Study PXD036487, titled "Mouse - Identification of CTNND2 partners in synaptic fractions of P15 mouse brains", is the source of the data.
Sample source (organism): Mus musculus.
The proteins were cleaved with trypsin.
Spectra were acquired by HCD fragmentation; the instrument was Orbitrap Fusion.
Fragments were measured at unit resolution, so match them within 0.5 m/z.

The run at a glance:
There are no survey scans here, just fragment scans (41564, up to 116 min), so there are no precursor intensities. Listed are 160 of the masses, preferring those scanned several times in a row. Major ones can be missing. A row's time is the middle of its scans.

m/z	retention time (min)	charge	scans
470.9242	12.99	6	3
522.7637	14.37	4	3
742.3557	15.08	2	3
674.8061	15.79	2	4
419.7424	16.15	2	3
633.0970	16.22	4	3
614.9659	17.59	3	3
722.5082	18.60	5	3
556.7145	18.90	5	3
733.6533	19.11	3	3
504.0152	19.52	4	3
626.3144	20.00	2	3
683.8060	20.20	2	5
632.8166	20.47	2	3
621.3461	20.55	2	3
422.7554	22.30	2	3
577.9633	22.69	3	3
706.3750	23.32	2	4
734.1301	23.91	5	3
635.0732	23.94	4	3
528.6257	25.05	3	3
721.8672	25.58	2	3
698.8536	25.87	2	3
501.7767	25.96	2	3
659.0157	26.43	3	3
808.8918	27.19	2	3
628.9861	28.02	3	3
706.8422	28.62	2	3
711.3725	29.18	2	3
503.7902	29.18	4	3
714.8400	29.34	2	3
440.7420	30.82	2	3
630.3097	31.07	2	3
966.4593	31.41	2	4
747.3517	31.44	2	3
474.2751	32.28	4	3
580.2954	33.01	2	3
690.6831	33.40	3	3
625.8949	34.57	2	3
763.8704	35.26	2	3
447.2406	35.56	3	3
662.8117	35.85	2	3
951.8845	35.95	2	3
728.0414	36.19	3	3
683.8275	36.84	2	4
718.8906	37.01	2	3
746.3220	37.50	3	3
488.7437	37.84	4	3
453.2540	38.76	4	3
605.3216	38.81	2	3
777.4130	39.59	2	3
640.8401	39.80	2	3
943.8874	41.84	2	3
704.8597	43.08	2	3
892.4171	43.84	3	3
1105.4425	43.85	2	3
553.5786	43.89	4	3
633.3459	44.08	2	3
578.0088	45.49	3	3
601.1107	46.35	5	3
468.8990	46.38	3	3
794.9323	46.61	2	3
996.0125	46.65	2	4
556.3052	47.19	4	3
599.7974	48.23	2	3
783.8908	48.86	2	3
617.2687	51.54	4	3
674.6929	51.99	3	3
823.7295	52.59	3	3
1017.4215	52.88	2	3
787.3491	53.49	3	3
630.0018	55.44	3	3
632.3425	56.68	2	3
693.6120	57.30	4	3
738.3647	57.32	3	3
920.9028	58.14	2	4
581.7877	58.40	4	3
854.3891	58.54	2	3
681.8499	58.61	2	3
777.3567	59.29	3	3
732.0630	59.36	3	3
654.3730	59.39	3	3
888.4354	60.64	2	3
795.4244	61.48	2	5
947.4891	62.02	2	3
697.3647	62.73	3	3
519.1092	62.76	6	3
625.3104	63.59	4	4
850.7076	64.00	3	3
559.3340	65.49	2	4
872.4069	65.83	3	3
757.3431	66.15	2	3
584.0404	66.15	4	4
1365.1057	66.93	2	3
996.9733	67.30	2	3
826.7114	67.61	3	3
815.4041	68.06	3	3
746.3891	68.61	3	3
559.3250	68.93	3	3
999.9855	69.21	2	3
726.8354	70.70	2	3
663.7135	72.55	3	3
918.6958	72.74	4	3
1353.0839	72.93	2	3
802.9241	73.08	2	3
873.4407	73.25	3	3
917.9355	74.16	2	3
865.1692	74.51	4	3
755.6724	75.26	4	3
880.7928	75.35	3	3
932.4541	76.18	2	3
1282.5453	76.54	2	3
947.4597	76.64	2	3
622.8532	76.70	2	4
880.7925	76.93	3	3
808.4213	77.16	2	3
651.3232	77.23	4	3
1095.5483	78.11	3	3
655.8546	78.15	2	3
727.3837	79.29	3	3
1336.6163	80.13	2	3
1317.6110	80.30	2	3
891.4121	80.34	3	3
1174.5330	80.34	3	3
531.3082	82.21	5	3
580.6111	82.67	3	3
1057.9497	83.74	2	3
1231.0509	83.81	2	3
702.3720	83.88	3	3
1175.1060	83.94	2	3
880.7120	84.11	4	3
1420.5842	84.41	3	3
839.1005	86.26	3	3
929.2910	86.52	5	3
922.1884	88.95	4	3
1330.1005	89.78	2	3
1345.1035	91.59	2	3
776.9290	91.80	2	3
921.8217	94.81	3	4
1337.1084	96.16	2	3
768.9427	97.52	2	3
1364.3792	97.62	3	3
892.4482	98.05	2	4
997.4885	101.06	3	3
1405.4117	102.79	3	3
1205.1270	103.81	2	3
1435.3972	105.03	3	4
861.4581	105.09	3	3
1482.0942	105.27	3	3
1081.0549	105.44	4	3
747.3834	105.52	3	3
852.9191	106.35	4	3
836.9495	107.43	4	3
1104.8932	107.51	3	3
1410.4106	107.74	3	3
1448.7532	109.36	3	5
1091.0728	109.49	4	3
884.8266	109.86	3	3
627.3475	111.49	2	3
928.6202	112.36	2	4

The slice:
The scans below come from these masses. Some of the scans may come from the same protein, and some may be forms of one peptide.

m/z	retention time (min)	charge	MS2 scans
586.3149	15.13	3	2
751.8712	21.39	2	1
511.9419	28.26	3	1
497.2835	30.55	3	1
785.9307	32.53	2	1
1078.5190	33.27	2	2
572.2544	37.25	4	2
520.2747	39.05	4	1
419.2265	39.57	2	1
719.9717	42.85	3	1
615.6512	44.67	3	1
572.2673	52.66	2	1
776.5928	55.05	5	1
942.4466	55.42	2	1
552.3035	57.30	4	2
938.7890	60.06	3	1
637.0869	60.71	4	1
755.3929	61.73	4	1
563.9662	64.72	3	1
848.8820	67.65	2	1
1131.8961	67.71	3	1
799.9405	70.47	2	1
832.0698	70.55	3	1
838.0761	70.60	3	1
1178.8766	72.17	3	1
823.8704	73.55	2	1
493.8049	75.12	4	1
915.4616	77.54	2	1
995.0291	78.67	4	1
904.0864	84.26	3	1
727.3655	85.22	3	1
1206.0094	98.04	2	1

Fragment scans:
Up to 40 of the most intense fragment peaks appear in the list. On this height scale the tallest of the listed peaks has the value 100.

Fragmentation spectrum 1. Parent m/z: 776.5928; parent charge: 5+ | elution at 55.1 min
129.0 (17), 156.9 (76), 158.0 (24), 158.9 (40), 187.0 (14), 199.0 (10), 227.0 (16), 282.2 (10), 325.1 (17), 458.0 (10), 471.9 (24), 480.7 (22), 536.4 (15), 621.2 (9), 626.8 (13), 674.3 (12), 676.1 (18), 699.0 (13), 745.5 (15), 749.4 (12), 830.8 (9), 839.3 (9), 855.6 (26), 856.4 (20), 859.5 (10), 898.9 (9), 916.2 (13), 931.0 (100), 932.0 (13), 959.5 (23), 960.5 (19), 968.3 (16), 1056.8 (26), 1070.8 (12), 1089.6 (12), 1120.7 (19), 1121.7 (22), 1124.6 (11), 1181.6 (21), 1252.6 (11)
Peptide call: KTEVSEANTEPEPVKPEGLVVNGKEEEPSVEEALSK (prob. 90%)
Labelled peaks: 931.0 = y26^3 | 855.6 = y24^3 | 959.5 = y9 | 480.7 = b9^2 or y9^2 | 1120.7 = y21^2 | 129.0 = y1-H2O | 745.5 = b7 or b21^3 | 1089.6 = b10 | 674.3 = b6 | 859.5 = b8 | 898.9 = y25^3

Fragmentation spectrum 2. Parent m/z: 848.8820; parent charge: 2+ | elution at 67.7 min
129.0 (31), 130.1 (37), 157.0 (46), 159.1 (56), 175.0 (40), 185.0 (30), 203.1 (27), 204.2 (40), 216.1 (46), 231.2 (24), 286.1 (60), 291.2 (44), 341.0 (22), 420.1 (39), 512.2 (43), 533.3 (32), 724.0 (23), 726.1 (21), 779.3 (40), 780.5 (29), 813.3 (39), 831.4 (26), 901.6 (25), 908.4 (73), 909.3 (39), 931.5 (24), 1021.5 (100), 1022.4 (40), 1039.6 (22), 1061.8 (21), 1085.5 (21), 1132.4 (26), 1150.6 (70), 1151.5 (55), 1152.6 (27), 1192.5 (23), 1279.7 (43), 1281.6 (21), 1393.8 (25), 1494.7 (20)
Peptide call: TTTNEELEDMLESGK (prob. 99%)
Labelled peaks: 1021.5 = y9 | 908.4 = y8 | 1150.6 = y10 | 286.1 = b3-H2O | 1151.5 = y10 iso1 | 291.2 = y3 | 1279.7 = y11 | 204.2 = y2 | 1022.4 = y9 iso1 | 779.3 = y7 | 175.0 = a2 | 909.3 = y8 iso1 | 420.1 = y4 | 130.1 = y1-NH3 | 533.3 = y5 | 129.0 = y1-H2O | 185.0 = b2-H2O | 203.1 = b2 | 1494.7 = y13

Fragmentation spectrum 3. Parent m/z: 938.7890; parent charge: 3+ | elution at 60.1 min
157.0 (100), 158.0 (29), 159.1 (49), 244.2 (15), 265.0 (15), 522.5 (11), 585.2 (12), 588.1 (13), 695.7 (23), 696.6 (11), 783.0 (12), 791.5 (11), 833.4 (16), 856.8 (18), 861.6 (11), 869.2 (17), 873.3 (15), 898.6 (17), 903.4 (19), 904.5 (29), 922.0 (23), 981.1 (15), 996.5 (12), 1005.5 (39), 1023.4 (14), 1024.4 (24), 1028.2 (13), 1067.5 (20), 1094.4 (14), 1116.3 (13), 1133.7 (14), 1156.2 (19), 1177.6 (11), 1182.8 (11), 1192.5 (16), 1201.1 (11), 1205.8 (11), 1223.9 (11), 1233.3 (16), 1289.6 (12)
Peptide call: ANSFQQVRSDGVYEEVTATASQTTPK (prob. 90%)
Labelled peaks: 1005.5 = y10 | 904.5 = y9 | 833.4 = y8 | 244.2 = y2 | 1289.6 = b12 | 791.5 = b14^2

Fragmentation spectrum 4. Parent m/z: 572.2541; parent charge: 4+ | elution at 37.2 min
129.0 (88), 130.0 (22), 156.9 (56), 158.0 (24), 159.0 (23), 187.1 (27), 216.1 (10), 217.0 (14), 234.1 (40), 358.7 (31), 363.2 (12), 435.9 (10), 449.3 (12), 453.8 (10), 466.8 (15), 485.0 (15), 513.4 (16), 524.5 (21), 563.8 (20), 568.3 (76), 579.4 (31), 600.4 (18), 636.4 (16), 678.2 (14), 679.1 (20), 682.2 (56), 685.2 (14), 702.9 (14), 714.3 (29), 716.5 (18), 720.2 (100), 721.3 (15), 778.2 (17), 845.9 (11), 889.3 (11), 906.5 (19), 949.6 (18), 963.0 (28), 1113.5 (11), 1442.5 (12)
Peptide call: KLMDRFDFGEDSEHSEESK (prob. 99%)
Labelled peaks: 720.2 = y18^3 | 129.0 = y1-H2O | 234.1 = y2 | 358.7 = y6^2 | 579.4 = y5 | 714.3 = b18^3 or y18-H2O^3 | 187.1 = b3^2 | 524.5 = y9^2 or b13^3 | 906.5 = b7 | 716.5 = y6 | 600.4 = y15^3 | 466.8 = y8^2 | 217.0 = y2-NH3 | 678.2 = b11^2 | 685.2 = b17^3 | 363.2 = y3 | 453.8 = b7^2 | 216.1 = y2-H2O

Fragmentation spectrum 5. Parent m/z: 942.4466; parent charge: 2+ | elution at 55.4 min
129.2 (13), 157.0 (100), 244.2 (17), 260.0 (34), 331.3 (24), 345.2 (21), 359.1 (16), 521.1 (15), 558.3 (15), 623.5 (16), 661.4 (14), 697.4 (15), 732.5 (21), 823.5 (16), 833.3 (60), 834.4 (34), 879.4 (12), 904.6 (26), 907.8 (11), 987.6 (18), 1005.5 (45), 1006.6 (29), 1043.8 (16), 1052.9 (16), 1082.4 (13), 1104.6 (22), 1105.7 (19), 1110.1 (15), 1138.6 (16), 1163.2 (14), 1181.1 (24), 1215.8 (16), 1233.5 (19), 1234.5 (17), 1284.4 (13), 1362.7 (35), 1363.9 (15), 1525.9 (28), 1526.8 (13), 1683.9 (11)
Relative to scan 3, the neutral mass is about 930.47 Da lighter. Shared peaks include that scan's y2, y8, y9 and y10. Moved by the same mass: scan 3's b12 to 359.1 (b4 here).
Peptide call: SDGVYEEVTATASQTTPK (prob. 99%)
Labelled peaks: 833.3 = y8 | 1005.5 = y10 | 1362.7 = y13 | 834.4 = y8 iso1 | 260.0 = b3 | 1006.6 = y10 iso1 | 1525.9 = y14 | 904.6 = y9 | 331.3 = a4 | 1104.6 = y11 | 345.2 = y3 | 732.5 = y7 | 1105.7 = y11 iso1 | 1233.5 = y12 | 987.6 = y10-H2O | 1234.5 = y12 iso1 | 244.2 = y2 | 359.1 = b4 | 1363.9 = y13 iso1 | 661.4 = y6 | 129.2 = y1-H2O | 1526.8 = y14 iso1 | 879.4 = b8

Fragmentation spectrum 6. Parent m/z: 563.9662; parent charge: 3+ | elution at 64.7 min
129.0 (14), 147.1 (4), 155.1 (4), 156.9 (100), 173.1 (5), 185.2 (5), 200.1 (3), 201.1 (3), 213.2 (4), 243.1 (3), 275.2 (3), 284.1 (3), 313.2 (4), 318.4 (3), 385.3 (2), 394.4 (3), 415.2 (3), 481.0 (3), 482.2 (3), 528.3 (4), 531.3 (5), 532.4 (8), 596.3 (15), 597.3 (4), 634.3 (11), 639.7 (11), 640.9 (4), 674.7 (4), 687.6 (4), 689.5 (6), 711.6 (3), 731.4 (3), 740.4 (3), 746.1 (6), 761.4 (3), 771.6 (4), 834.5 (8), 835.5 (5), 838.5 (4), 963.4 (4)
Peptide call: QALVSDLESICGAKQK (prob. 99%)
Labelled peaks: 156.9 = b3^2 | 596.3 = y11^2 or b6-H2O | 129.0 = y1-H2O | 634.3 = y6 | 639.7 = y12^2 | 834.5 = y8 | 689.5 = y13^2 | 746.1 = y14^2 | 531.3 = y5 | 835.5 = y8 iso1 | 963.4 = y9 | 147.1 = y1 | 313.2 = b3 | 838.5 = b8-H2O | 200.1 = b2 | 275.2 = y2 | 385.3 = y3-H2O

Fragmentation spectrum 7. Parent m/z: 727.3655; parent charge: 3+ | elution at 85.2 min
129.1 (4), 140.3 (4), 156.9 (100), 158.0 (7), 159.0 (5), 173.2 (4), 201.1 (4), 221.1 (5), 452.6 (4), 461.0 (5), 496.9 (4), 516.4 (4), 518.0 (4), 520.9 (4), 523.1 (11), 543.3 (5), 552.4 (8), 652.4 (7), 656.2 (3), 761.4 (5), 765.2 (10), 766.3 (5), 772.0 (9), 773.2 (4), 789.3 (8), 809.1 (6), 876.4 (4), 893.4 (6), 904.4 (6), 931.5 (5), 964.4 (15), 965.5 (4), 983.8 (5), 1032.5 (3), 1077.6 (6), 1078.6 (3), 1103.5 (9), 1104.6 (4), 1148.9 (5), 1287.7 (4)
Peptide call: MIRGMSIDQALAQLEFNDK (prob. 99%)
Labelled peaks: 964.4 = y8 | 523.1 = y4 | 765.2 = y6 or b14^2 | 1103.5 = b10 | 552.4 = b10^2 | 789.3 = b7 | 652.4 = y5 | 893.4 = y7 | 1077.6 = y9 | 904.4 = b8 | 543.3 = b10-H2O^2 | 761.4 = a7 | 1104.6 = b10 iso1 | 965.5 = y8 iso1 | 201.1 = b3^2 | 129.1 = y1-H2O | 1287.7 = b12 | 1078.6 = y9 iso1 | 1032.5 = b9

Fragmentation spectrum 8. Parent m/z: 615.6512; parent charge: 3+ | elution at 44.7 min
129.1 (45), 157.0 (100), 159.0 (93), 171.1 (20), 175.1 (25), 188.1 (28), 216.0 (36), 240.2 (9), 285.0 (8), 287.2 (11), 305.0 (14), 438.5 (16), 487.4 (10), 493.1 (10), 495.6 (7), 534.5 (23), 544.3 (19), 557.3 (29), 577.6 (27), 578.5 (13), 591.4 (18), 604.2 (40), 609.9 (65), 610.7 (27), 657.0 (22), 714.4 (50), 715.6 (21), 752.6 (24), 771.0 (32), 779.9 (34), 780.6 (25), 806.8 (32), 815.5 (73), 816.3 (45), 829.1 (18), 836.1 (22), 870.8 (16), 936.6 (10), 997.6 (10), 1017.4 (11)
Peptide call: NTAMDAQEALARRLER (prob. 99%)
Labelled peaks: 157.0 = y1-H2O | 815.5 = y14^2 | 609.9 = prec-H2O^3 | 714.4 = y12^2 | 604.2 = b6 | 216.0 = b2 | 779.9 = y13^2 | 771.0 = y13-H2O^2 or b14^2 | 557.3 = y9^2 | 188.1 = a2 | 577.6 = y15^3 | 175.1 = y1 | 836.1 = b15^2 | 657.0 = y11^2 | 544.3 = y14^3 | 438.5 = y11^3 | 493.1 = y8^2

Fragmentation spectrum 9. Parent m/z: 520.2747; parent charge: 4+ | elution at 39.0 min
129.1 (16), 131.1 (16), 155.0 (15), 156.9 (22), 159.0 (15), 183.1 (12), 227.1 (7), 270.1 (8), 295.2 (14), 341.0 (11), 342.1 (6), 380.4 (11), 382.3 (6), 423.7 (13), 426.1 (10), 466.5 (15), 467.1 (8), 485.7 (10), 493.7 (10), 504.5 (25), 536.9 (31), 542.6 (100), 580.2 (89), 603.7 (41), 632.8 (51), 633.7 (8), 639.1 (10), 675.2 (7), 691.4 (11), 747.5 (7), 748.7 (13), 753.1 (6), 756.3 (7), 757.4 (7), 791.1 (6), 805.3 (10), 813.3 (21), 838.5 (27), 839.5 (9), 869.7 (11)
Peptide call: [Gln->pyro-Glu]-QASALIDRPAPHFERTASK (prob. 99%)
Labelled peaks: 542.6 = y14^3 | 580.2 = y15^3 | 632.8 = y17^3 | 603.7 = y16^3 | 536.9 = y9^2 | 838.5 = y7 or b8 | 813.3 = y14^2 | 129.1 = y1-H2O | 466.5 = y12^3 | 155.0 = a2 | 183.1 = b2 | 869.7 = y15^2 | 691.4 = y6 | 270.1 = b3 | 756.3 = y13^2 | 747.5 = y13-H2O^2 | 382.3 = y10^3

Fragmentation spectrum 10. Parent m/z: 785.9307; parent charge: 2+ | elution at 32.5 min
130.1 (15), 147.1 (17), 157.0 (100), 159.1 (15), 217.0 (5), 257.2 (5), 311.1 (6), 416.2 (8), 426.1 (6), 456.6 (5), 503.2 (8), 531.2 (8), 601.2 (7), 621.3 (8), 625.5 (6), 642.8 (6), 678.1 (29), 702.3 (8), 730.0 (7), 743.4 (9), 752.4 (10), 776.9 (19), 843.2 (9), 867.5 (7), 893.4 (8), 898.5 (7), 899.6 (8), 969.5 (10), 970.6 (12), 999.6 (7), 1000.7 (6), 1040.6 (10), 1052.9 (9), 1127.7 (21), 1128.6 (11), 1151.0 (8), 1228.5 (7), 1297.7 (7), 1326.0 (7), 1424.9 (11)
Peptide call: SEGGLSAAPARAVSAVK (prob. 99%)
Labelled peaks: 678.1 = y15^2 | 1127.7 = y12 | 776.9 = prec-H2O^2 | 147.1 = y1 | 130.1 = y1-NH3 | 1128.6 = y12 iso1 | 1424.9 = b16 | 752.4 = b9-H2O | 1040.6 = y11 | 969.5 = y10 | 416.2 = a5 | 621.3 = y13^2 | 531.2 = b6 | 898.5 = y9 | 1297.7 = y14 | 426.1 = b5-H2O | 217.0 = b2

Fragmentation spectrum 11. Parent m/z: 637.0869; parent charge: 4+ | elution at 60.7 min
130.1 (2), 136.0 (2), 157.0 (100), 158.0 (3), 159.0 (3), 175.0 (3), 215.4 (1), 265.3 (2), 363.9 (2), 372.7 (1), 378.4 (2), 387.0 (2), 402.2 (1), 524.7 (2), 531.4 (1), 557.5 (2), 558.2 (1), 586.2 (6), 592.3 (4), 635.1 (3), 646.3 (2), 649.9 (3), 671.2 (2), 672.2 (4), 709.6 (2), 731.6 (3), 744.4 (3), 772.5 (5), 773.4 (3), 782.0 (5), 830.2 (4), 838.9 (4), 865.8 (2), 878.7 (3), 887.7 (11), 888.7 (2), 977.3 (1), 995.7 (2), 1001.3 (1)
Peptide call: TRWLNTPNTYLRVNVADEVQR (prob. 99%)
Labelled peaks: 157.0 = y1-H2O | 887.7 = y15^2 | 782.0 = y13^2 | 772.5 = b6 | 838.9 = y14^2 | 731.6 = y12^2 | 649.9 = y11^2 | 175.0 = y1 | 159.0 = imm. W | 744.4 = a6 | 773.4 = b6 iso1 | 671.2 = b5 | 646.3 = y5 | 136.0 = imm. Y

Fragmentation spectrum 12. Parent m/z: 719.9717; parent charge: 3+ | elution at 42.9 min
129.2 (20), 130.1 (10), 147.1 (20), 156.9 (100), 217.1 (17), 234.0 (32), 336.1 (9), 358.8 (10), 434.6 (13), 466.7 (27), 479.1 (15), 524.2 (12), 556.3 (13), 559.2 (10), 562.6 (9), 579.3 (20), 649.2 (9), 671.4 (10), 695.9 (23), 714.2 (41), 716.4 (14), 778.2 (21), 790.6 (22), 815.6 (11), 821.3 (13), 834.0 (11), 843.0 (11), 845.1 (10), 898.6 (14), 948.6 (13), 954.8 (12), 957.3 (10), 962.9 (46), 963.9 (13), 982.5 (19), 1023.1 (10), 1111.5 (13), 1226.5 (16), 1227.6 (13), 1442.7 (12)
Against scan 4, this peptide measures about 128.09 Da lighter. Shared peaks include scan 4's y2, y5, y6, y6^2 and y8^2. Moved by the same mass: that scan's b7 to 778.2 (b6 here).
Peptide call: LMDRFDFGEDSEHSEESK (prob. 99%)
Labelled peaks: 962.9 = b16^2 | 714.2 = prec-H2O^3 | 234.0 = y2 | 466.7 = y8^2 | 790.6 = b13^2 | 778.2 = b6 | 147.1 = y1 | 129.2 = y1-H2O | 579.3 = y5 | 982.5 = b8 | 217.1 = y2-NH3 or a2 | 1226.5 = b10 | 898.6 = b15^2 | 716.4 = y6 | 1111.5 = b9 | 1227.6 = b10 iso1 | 556.3 = b9^2 | 948.6 = y16-H2O^2 | 524.2 = y9^2 | 1442.7 = b12 | 834.0 = b14^2 | 358.8 = y6^2 | 671.4 = b17^3 | 957.3 = y16^2 | 1023.1 = y17^2

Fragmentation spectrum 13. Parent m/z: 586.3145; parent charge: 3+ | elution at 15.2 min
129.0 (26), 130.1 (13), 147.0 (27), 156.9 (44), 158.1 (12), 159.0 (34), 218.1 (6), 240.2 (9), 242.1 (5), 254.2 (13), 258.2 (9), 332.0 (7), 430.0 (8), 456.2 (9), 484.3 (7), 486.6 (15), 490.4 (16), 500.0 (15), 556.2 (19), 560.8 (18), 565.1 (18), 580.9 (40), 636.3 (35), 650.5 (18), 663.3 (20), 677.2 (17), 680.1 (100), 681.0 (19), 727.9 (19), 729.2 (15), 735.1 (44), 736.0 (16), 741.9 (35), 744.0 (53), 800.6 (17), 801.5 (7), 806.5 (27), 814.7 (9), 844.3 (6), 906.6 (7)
Peptide call: RIESENLRIQNEQK (prob. 99%)
Labelled peaks: 680.1 = y11^2 | 744.0 = y12^2 | 636.3 = y10^2 | 741.9 = b12^2 | 147.0 = y1 | 129.0 = a1 or y1-H2O | 556.2 = b9^2 | 677.2 = b11^2 | 500.0 = b8^2 | 729.2 = b6 | 242.1 = a2

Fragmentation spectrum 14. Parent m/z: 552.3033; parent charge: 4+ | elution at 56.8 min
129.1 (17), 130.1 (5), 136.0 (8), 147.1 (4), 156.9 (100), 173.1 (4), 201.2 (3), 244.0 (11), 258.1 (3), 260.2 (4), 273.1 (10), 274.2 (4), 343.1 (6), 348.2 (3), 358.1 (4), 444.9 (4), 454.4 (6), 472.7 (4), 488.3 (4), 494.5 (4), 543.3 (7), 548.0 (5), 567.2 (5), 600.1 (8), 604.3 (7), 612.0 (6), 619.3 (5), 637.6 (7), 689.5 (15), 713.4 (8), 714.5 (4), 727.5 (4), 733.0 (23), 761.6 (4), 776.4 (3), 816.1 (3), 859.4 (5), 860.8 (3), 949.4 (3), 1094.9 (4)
Peptide call: no confident match

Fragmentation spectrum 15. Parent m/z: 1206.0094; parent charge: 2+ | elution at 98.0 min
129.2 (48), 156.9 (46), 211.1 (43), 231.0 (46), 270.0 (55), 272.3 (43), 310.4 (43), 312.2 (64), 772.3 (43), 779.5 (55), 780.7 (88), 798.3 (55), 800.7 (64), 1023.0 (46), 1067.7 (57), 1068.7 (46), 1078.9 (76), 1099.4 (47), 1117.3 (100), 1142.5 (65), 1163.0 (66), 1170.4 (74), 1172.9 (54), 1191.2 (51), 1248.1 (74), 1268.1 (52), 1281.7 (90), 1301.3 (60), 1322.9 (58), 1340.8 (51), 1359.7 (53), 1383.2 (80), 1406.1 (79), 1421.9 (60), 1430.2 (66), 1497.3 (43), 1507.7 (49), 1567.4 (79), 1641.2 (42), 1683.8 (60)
Peptide call: unassigned

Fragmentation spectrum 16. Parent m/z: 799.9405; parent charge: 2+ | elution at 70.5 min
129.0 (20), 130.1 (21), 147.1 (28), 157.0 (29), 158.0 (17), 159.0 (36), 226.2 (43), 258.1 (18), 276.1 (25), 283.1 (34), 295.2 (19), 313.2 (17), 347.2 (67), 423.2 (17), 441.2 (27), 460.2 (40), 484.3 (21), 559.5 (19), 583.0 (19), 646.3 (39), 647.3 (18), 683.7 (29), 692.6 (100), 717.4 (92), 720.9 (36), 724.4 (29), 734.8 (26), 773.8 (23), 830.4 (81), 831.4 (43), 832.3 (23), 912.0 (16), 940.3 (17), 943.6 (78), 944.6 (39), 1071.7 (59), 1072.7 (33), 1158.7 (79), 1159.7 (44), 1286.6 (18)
Peptide call: SAGPQSQLLASVIAEK (prob. 99%)
Labelled peaks: 692.6 = y13^2 | 717.4 = y7 | 830.4 = y8 | 1158.7 = y11 | 943.6 = y9 | 347.2 = y3 | 1071.7 = y10 | 1159.7 = y11 iso1 | 831.4 = y8 iso1 | 460.2 = y4 | 944.6 = y9 iso1 | 646.3 = y6 | 720.9 = y14^2 | 159.0 = b2 | 1072.7 = y10 iso1 | 147.1 = y1 | 441.2 = b5 | 276.1 = y2 | 130.1 = y1-NH3 | 129.0 = y1-H2O | 295.2 = b4-H2O | 559.5 = y5 | 258.1 = y2-H2O | 1286.6 = y12 | 647.3 = y6 iso1 | 313.2 = b4 | 423.2 = b5-H2O

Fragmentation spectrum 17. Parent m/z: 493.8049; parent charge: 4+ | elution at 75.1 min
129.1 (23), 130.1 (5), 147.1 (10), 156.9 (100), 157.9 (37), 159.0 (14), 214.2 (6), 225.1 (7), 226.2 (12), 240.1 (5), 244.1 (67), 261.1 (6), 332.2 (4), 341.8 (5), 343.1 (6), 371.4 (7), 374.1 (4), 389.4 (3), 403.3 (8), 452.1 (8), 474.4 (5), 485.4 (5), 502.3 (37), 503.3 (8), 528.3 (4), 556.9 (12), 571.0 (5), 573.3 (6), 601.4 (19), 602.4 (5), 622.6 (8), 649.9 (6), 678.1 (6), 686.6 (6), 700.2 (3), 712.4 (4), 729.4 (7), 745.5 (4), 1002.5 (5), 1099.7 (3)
Peptide call: KLFLVQLQEKALFAVPK (prob. 99%)
Labelled peaks: 244.1 = y2 | 502.3 = b4 | 129.1 = y1-H2O | 601.4 = b5 | 226.2 = y2-H2O | 556.9 = y10-H2O^2 | 147.1 = y1 | 622.6 = y11^2 | 503.3 = b4 iso1 | 729.4 = b6 | 225.1 = b2-NH3 | 649.9 = b11^2 | 343.1 = y3 | 686.6 = y12^2 | 214.2 = a2 | 573.3 = a5 | 1002.5 = y9 | 602.4 = b5 iso1 | 745.5 = y7 | 712.4 = b6-NH3 | 1099.7 = b9

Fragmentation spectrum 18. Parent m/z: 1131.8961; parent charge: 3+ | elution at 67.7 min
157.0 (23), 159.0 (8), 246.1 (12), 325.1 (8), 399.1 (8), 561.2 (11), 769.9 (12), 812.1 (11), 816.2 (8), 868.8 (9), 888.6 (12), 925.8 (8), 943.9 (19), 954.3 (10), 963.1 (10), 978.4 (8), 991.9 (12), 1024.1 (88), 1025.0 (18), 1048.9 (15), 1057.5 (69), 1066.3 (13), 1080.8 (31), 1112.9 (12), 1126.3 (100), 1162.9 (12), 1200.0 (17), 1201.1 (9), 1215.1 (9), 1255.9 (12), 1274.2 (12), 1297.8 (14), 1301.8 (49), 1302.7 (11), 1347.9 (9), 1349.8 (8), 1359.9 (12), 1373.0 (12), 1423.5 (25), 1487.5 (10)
Peptide call: [Gln->pyro-Glu]-QLPVQQDGFHTLPYQRGPAGPGPGPGSGAAPEAR (prob. 90%)
Labelled peaks: 1126.3 = prec-H2O^3 | 1024.1 = y22^2 | 1057.5 = y32^3 | 1301.8 = y27^2 | 1080.8 = y23^2 | 1423.5 = y29^2 | 157.0 = y1-H2O | 1200.0 = y25^2 | 1066.3 = y12 | 246.1 = y2 | 991.9 = y30^3 | 1487.5 = y30^2 | 868.8 = b15^2 | 1347.9 = b12 | 978.4 = b9-H2O | 399.1 = y9-H2O^2

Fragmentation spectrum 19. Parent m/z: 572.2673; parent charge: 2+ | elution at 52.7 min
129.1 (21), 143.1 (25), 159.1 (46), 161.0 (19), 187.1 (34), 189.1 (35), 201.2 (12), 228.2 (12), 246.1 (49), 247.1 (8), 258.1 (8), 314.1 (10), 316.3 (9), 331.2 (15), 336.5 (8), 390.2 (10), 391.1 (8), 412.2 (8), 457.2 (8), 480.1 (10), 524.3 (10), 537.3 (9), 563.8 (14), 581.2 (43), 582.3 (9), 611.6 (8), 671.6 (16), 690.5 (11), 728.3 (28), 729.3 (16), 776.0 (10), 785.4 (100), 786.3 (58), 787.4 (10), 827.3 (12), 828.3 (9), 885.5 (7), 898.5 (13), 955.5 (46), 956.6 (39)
Peptide call: GMGLGFTSSMR (prob. 99%)
Labelled peaks: 785.4 = y7 | 786.3 = y7 iso1 | 246.1 = b3 | 955.5 = y9 | 581.2 = y5 | 189.1 = b2 | 728.3 = y6 | 161.0 = a2 | 729.3 = y6 iso1 | 331.2 = a4 | 898.5 = y8 | 480.1 = y4 | 582.3 = y5 iso1

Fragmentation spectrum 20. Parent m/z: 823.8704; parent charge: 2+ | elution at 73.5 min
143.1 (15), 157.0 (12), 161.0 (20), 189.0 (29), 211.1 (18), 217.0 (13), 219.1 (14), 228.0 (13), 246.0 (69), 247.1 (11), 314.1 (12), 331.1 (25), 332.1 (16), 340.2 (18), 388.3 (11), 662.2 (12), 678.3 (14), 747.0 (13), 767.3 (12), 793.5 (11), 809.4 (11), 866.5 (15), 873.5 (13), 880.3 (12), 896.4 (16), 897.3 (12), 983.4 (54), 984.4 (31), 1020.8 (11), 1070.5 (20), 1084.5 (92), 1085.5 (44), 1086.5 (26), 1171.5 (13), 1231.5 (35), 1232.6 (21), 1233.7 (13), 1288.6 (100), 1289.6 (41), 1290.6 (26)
Relative to scan 19, the neutral mass is about 503.21 Da heavier. Shared peaks include scan 19's b2 and b3. Moved by the same mass: that scan's y4 to 983.4 (y9 here), y5 to 1084.5 (y10 here), y6 to 1231.5 (y11 here), y7 to 1288.6 (y12 here).
Peptide call: GMGLGFTSSMRGMDTV (prob. 99%)
Labelled peaks: 1288.6 = y12 | 1084.5 = y10 | 246.0 = b3 | 983.4 = y9 | 1085.5 = y10 iso1 | 1289.6 = y12 iso1 | 1231.5 = y11 | 984.4 = y9 iso1 | 189.0 = b2 | 331.1 = a4 | 1232.6 = y11 iso1 | 161.0 = a2 | 896.4 = y8 | 219.1 = y2 | 678.3 = y6 | 228.0 = b3-H2O | 809.4 = y7 | 388.3 = a5

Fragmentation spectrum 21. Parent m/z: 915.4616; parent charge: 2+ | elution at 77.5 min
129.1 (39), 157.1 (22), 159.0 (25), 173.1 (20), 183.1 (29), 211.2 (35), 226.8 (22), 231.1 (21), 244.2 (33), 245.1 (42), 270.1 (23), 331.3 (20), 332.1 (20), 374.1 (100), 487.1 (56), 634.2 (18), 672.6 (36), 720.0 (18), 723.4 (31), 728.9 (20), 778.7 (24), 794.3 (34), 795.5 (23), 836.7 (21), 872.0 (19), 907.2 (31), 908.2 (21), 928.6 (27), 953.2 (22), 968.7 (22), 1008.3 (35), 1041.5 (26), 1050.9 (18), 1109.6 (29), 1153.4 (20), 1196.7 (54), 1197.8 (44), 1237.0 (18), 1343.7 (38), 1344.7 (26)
Peptide call: [Acetyl]-SDEIFSTTLAYTKSPK (prob. 99%)
Labelled peaks: 374.1 = b3 | 487.1 = b4 | 1196.7 = y11 | 1197.8 = y11 iso1 | 245.1 = b2 | 129.1 = y1-H2O | 1343.7 = y12 | 672.6 = y12^2 | 794.3 = y7 | 244.2 = y2 | 723.4 = y6 | 1109.6 = y10 | 1344.7 = y12 iso1 | 331.3 = y3 | 728.9 = y13^2 | 720.0 = y13-H2O^2 | 634.2 = b5

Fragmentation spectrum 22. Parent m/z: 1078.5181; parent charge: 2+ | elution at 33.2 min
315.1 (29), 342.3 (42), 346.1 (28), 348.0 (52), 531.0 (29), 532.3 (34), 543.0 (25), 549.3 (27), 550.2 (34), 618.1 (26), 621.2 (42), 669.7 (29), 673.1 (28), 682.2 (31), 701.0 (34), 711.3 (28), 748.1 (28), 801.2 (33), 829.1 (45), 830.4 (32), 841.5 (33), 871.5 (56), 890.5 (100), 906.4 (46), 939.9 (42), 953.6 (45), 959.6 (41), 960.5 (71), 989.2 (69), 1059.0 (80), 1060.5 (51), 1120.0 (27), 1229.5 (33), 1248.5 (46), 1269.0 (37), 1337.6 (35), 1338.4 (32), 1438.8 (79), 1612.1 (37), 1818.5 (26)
Peptide call: GTTTNATATSTSTASTAVADAQK (prob. 90%)
Labelled peaks: 890.5 = y9 | 1438.8 = y15 | 906.4 = b10 | 1337.6 = y14 | 532.3 = y5 | 841.5 = y18^2 | 669.7 = y14^2 | 711.3 = y15-H2O^2 or y15-NH3^2 | 346.1 = y3

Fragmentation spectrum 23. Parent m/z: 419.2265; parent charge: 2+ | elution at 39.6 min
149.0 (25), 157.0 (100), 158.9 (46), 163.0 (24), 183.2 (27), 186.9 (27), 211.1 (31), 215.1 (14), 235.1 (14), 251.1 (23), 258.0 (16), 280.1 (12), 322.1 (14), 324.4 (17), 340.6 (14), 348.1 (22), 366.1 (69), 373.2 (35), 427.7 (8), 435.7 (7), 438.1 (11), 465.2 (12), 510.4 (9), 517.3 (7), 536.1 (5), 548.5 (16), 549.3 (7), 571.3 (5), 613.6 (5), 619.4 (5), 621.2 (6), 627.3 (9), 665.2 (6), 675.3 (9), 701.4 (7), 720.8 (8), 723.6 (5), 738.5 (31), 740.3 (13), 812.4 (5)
Peptide call: VDLHPLSG (prob. 99%)
Labelled peaks: 373.2 = y4 | 738.5 = y7 | 186.9 = a2 | 163.0 = y2 | 258.0 = y3-H2O | 215.1 = b2 | 465.2 = b4 | 675.3 = b6 | 510.4 = y5

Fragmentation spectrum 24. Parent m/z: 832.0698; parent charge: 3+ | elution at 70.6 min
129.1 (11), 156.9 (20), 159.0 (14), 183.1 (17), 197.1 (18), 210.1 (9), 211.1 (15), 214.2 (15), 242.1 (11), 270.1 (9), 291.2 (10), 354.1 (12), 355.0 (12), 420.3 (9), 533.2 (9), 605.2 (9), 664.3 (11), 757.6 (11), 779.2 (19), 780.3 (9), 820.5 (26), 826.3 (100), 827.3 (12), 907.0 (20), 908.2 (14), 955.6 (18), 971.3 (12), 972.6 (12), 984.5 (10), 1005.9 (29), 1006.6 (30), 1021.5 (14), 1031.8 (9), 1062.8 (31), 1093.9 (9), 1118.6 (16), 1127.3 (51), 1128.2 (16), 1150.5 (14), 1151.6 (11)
Relative to scan 2, the neutral mass is about 797.44 Da heavier. Shared peaks include that scan's y3, y4, y5, y7, y9 and y10.
Peptide call: QLEITGRTTTNEELEDMLESGK (prob. 99%)
Labelled peaks: 826.3 = prec-H2O^3 | 1127.3 = y20^2 | 1062.8 = y19^2 | 1005.9 = y18^2 | 907.0 = b16-H2O^2 | 779.2 = y7 | 955.6 = y17^2 | 214.2 = a2 | 1150.5 = y10 | 1021.5 = y9 | 972.6 = b17-H2O^2 or a9 | 354.1 = b3-NH3 | 129.1 = y1-H2O | 242.1 = b2 | 1151.6 = y10 iso1 | 664.3 = y6 | 291.2 = y3 | 780.3 = y7 iso1 | 420.3 = y4 | 533.2 = y5

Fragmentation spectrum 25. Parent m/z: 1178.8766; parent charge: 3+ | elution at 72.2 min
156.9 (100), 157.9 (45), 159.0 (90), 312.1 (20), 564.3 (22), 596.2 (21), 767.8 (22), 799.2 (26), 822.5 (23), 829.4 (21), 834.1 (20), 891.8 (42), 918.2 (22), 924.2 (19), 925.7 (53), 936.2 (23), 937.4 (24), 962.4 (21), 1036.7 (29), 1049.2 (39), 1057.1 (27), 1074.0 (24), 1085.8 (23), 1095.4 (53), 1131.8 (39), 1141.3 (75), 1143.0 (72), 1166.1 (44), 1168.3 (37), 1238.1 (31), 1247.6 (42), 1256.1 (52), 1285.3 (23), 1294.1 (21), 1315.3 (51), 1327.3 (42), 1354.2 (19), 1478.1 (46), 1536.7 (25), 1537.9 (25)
Peptide call: unidentified

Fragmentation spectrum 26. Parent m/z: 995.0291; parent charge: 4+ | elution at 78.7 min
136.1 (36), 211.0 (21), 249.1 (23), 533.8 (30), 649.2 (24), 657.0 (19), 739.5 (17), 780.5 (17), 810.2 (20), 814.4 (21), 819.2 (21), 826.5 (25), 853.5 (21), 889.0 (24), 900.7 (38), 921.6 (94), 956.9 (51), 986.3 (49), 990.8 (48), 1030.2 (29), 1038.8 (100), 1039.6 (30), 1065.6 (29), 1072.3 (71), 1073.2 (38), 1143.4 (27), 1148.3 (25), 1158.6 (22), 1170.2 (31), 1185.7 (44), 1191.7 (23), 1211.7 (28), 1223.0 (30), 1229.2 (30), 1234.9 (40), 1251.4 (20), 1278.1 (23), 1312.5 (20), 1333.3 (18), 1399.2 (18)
Peptide call: YIQQTKPLTLERTINLYPLTN[Deamidated]YTFGTKEPLYEK (prob. 60%); or YIQQTKPLTLERTIN[Deamidated]LYPLTNYTFGTKEPLYEK (prob. 10%); or something else (prob. 30%)
The doubt is over which residue is modified.
Labelled peaks (best match): 1038.8 = b17^2 | 956.9 = b16^2 | 990.8 = prec-H2O^4 | 1234.9 = b31^3 | 900.7 = b15^2 | 136.1 = imm. Y | 1211.7 = y10 | 649.2 = y5 | 1191.7 = y30^3 | 249.1 = a2 | 1158.6 = a10 | 1312.5 = y11 | 657.0 = y11^2 | 1333.3 = b22^2

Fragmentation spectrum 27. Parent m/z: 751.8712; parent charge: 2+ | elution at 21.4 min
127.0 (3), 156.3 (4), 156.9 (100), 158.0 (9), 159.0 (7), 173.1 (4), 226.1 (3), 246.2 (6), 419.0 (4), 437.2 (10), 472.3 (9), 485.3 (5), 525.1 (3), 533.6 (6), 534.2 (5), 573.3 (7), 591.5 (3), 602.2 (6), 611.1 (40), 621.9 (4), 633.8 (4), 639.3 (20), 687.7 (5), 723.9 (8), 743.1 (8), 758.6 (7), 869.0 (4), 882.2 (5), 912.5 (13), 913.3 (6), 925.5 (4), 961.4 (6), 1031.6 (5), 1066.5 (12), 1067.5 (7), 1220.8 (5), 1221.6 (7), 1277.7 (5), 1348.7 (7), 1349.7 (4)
Peptide call: GPAGPGPGPGSGAAPEAR (prob. 99%)
Labelled peaks: 156.9 = y1-H2O | 611.1 = y14^2 | 639.3 = y15^2 | 912.5 = y10 | 1066.5 = y12 | 437.2 = b6 | 472.3 = y4 | 743.1 = prec-H2O^2 | 573.3 = b8-H2O | 1348.7 = y16 | 758.6 = y8 | 1067.5 = y12 iso1 | 246.2 = y2 | 913.3 = y10 iso1 | 1277.7 = y15 | 534.2 = b7 | 485.3 = y11^2 | 1031.6 = b14 | 1349.7 = y16 iso1 | 127.0 = a2 | 226.1 = b3 | 591.5 = b8

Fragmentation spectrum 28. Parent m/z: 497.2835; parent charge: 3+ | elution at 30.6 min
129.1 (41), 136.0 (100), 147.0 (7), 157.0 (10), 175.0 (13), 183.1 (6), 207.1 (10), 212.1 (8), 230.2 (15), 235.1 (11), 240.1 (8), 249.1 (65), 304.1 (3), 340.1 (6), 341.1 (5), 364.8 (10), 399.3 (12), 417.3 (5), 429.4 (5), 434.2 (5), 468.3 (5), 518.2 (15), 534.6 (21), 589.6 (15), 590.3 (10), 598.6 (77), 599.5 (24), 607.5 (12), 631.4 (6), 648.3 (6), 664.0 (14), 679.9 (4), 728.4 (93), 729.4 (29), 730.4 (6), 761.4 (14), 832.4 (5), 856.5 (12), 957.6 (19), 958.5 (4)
Peptide call: YIQQTKPLTLER (prob. 99%)
Labelled peaks: 136.0 = imm. Y | 728.4 = y6 | 598.6 = y10-H2O^2 | 249.1 = a2 | 729.4 = y6 iso1 | 957.6 = y8 | 518.2 = y4 | 664.0 = y11^2 | 175.0 = y1 | 399.3 = y3-H2O or y10-H2O^3 | 607.5 = y10^2 | 856.5 = y7 | 364.8 = y6^2 | 631.4 = y5 | 417.3 = y3 | 958.5 = y8 iso1 | 304.1 = y2

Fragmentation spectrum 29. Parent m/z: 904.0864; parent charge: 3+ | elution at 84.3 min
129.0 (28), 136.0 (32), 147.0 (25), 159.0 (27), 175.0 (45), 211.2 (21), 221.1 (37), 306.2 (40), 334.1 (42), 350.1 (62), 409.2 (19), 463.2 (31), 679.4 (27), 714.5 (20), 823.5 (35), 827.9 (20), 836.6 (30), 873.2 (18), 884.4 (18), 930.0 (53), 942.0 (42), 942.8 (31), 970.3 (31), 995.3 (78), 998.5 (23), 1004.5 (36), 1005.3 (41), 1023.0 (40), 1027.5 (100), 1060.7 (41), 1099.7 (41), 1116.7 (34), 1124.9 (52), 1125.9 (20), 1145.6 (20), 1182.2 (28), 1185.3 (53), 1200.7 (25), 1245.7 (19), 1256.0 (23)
Peptide call: YGEIEEMNVCDNLGDHLVGNVYVK (prob. 99%)
Labelled peaks: 995.3 = y18^2 | 350.1 = b3 | 930.0 = y17^2 | 1124.9 = y20^2 | 221.1 = b2 | 823.5 = y15^2 | 136.0 = imm. Y | 463.2 = b4 | 129.0 = y1-H2O | 679.4 = y6 | 1200.7 = y11 | 147.0 = y1 | 714.5 = y13^2 | 1245.7 = y22^2 | 409.2 = y3 | 873.2 = y16^2

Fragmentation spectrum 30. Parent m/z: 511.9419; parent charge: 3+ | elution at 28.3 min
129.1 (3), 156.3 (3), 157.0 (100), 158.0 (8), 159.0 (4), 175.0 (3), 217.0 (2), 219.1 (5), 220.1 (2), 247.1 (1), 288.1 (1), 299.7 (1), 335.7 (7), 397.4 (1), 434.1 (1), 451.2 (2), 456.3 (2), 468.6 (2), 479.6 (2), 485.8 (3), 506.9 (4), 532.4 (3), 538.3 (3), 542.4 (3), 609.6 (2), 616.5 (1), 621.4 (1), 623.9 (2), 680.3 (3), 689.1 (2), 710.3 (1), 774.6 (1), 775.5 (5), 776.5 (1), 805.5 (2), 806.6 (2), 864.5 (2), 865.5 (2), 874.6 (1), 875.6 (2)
Peptide call: RERLDGENIYIR (prob. 99%)
Labelled peaks: 157.0 = y1-H2O | 335.7 = b5^2 | 485.8 = b8^2 | 129.1 = a1 | 175.0 = y1 | 542.4 = b9^2 | 451.2 = y3

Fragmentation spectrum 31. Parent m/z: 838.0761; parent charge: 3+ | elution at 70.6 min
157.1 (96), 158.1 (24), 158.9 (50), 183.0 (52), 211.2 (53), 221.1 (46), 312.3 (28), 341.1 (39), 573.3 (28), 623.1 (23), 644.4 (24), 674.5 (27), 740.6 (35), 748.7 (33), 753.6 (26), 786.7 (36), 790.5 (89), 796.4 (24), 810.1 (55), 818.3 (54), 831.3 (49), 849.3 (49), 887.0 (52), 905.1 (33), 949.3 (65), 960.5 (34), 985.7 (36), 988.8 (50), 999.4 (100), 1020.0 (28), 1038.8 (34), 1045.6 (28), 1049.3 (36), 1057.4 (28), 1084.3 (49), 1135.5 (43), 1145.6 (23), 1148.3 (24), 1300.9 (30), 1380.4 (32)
Peptide call: TDEGLGFNVMGGKEQNSPIYISR (prob. 70%); or something else (prob. 30%)
Labelled peaks: 999.4 = y18^2 | 157.1 = y1-H2O | 790.5 = y14^2 | 949.3 = y8 | 1084.3 = y20^2 | 748.7 = y6 | 573.3 = b6 | 1148.3 = y21^2

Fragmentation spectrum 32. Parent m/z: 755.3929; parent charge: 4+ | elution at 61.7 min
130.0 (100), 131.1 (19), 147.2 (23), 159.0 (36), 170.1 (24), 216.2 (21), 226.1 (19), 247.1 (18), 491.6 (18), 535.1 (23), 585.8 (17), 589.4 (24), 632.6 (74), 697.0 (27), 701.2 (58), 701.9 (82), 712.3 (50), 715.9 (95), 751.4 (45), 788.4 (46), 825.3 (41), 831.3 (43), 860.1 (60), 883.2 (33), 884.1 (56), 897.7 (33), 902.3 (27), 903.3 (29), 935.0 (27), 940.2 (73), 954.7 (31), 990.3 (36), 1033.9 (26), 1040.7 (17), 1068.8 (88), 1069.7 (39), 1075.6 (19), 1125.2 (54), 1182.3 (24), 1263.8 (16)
Peptide call: SAGPQSQLLASVIAEKSRSPSTESQLMSK via the M+1 peak (prob. 25%); or SAGPQSQLLASVIAEKSRSPSTESQ[Deamidated]LMSK (prob. 10%); or something else (prob. 65%)
Labelled peaks (best match): 1068.8 = y20^2 | 940.2 = y17^2 | 860.1 = y24^3 | 1125.2 = y21^2 | 788.4 = y22^3 | 159.0 = b2 | 883.2 = y16^2 | 935.0 = y26^3 | 589.4 = y5-NH3 or y16^3 | 147.2 = y1 | 216.2 = b3 or y2-H2O | 1040.7 = b11

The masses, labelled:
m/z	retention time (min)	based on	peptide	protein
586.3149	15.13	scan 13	RIESENLRIQNEQK	Map9
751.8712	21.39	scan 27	GPAGPGPGPGSGAAPEAR	Dlgap3
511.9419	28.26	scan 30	RERLDGENIYIR	Epb41
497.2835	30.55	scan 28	YIQQTKPLTLER	Nudt21
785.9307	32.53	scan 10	SEGGLSAAPARAVSAVK	Ap3s2
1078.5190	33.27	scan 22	GTTTNATATSTSTASTAVADAQK	Sap30bp
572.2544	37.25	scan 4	KLMDRFDFGEDSEHSEESK	Scaf8
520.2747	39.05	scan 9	[Gln->pyro-Glu]-QASALIDRPAPHFERTASK	Epb41
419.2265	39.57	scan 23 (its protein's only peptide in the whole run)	VDLHPLSG	Spryd3 (rests on one peptide)
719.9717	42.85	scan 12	LMDRFDFGEDSEHSEESK	Scaf8
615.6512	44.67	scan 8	NTAMDAQEALARRLER	Rsrc2
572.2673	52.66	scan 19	GMGLGFTSSMR	Rsrc2
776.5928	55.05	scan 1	KTEVSEANTEPEPVKPEGLVVNGKEEEPSVEEALSK	Add2
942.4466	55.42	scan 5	SDGVYEEVTATASQTTPK	Fcgr1
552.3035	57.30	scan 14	unknown	-
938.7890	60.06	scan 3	ANSFQQVRSDGVYEEVTATASQTTPK	Fcgr1
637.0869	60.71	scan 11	TRWLNTPNTYLRVNVADEVQR	Add2
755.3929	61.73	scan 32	SAGPQSQLLASVIAEKSRSPSTESQLMSK via the M+1 peak (only a guess)	Add2, if the peptide is right
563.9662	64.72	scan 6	QALVSDLESICGAKQK	Trim3
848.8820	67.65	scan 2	TTTNEELEDMLESGK	Stx1b
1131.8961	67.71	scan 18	[Gln->pyro-Glu]-QLPVQQDGFHTLPYQRGPAGPGPGPGSGAAPEAR	Dlgap3
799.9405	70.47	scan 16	SAGPQSQLLASVIAEK	Add2
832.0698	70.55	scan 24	QLEITGRTTTNEELEDMLESGK	Stx1b
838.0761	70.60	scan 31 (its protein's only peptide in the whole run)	TDEGLGFNVMGGKEQNSPIYISR (uncertain)	Lin7a, if the peptide is right (rests on one peptide)
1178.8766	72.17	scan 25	unknown	-
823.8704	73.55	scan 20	GMGLGFTSSMRGMDTV	Rsrc2
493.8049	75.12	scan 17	KLFLVQLQEKALFAVPK	Nudt21
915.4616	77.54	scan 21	[Acetyl]-SDEIFSTTLAYTKSPK	Map9
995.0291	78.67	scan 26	YIQQTKPLTLERTINLYPLTN[Deamidated]YTFGTKEPLYEK (uncertain)	Nudt21, if the peptide is right
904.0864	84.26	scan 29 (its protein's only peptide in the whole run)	YGEIEEMNVCDNLGDHLVGNVYVK	U2af1l4 (rests on one peptide)
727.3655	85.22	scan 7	MIRGMSIDQALAQLEFNDK	Mrpl22
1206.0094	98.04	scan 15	unknown	-

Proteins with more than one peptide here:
- Scans 1, 11 and 16: 3 peptides of Beta-adducin (Add2, Q9QYB8). These scans cover residues 431-451, 512-527 and 628-663 of its 725 residues. Scan 32 may belong here too.
- Scans 2 and 24: 2 peptides of Syntaxin-1B (Stx1b, P61264). These scans cover residues 151-172 of its 288 residues.
- Scans 3 and 5: 2 peptides of High affinity immunoglobulin gamma Fc receptor I (Fcgr1, P26151). These scans cover residues 345-370 of its 404 residues.
- Scans 4 and 12: 2 peptides of SR-related and CTD-associated factor 8 (Scaf8, Q6DID3). These scans cover residues 262-280 of its 1268 residues.
- Scans 8, 19 and 20: 3 peptides of Arginine/serine-rich coiled-coil protein 2 (Rsrc2, A2RTL5). These scans cover residues 171-186 and 361-376 of its 376 residues.
- Scans 9 and 30: 2 peptides of Protein 4.1 (Epb41, P48193). These scans cover residues 520-538 and 645-656 of its 858 residues.
- Scans 13 and 21: 2 peptides of Microtubule-associated protein 9 (Map9, Q3TRR0). These scans cover residues 2-17 and 447-460 of its 646 residues.
- Scans 17 and 28: 2 peptides of Cleavage and polyadenylation specificity factor subunit 5 (Nudt21, Q9CQF3). These scans cover residues 24-35 and 173-189 of its 227 residues. Scan 26 may belong here too.
- Scans 18 and 27: 2 peptides of Disks large-associated protein 3 (Dlgap3, Q6PFD5). These scans cover residues 129-162 of its 977 residues.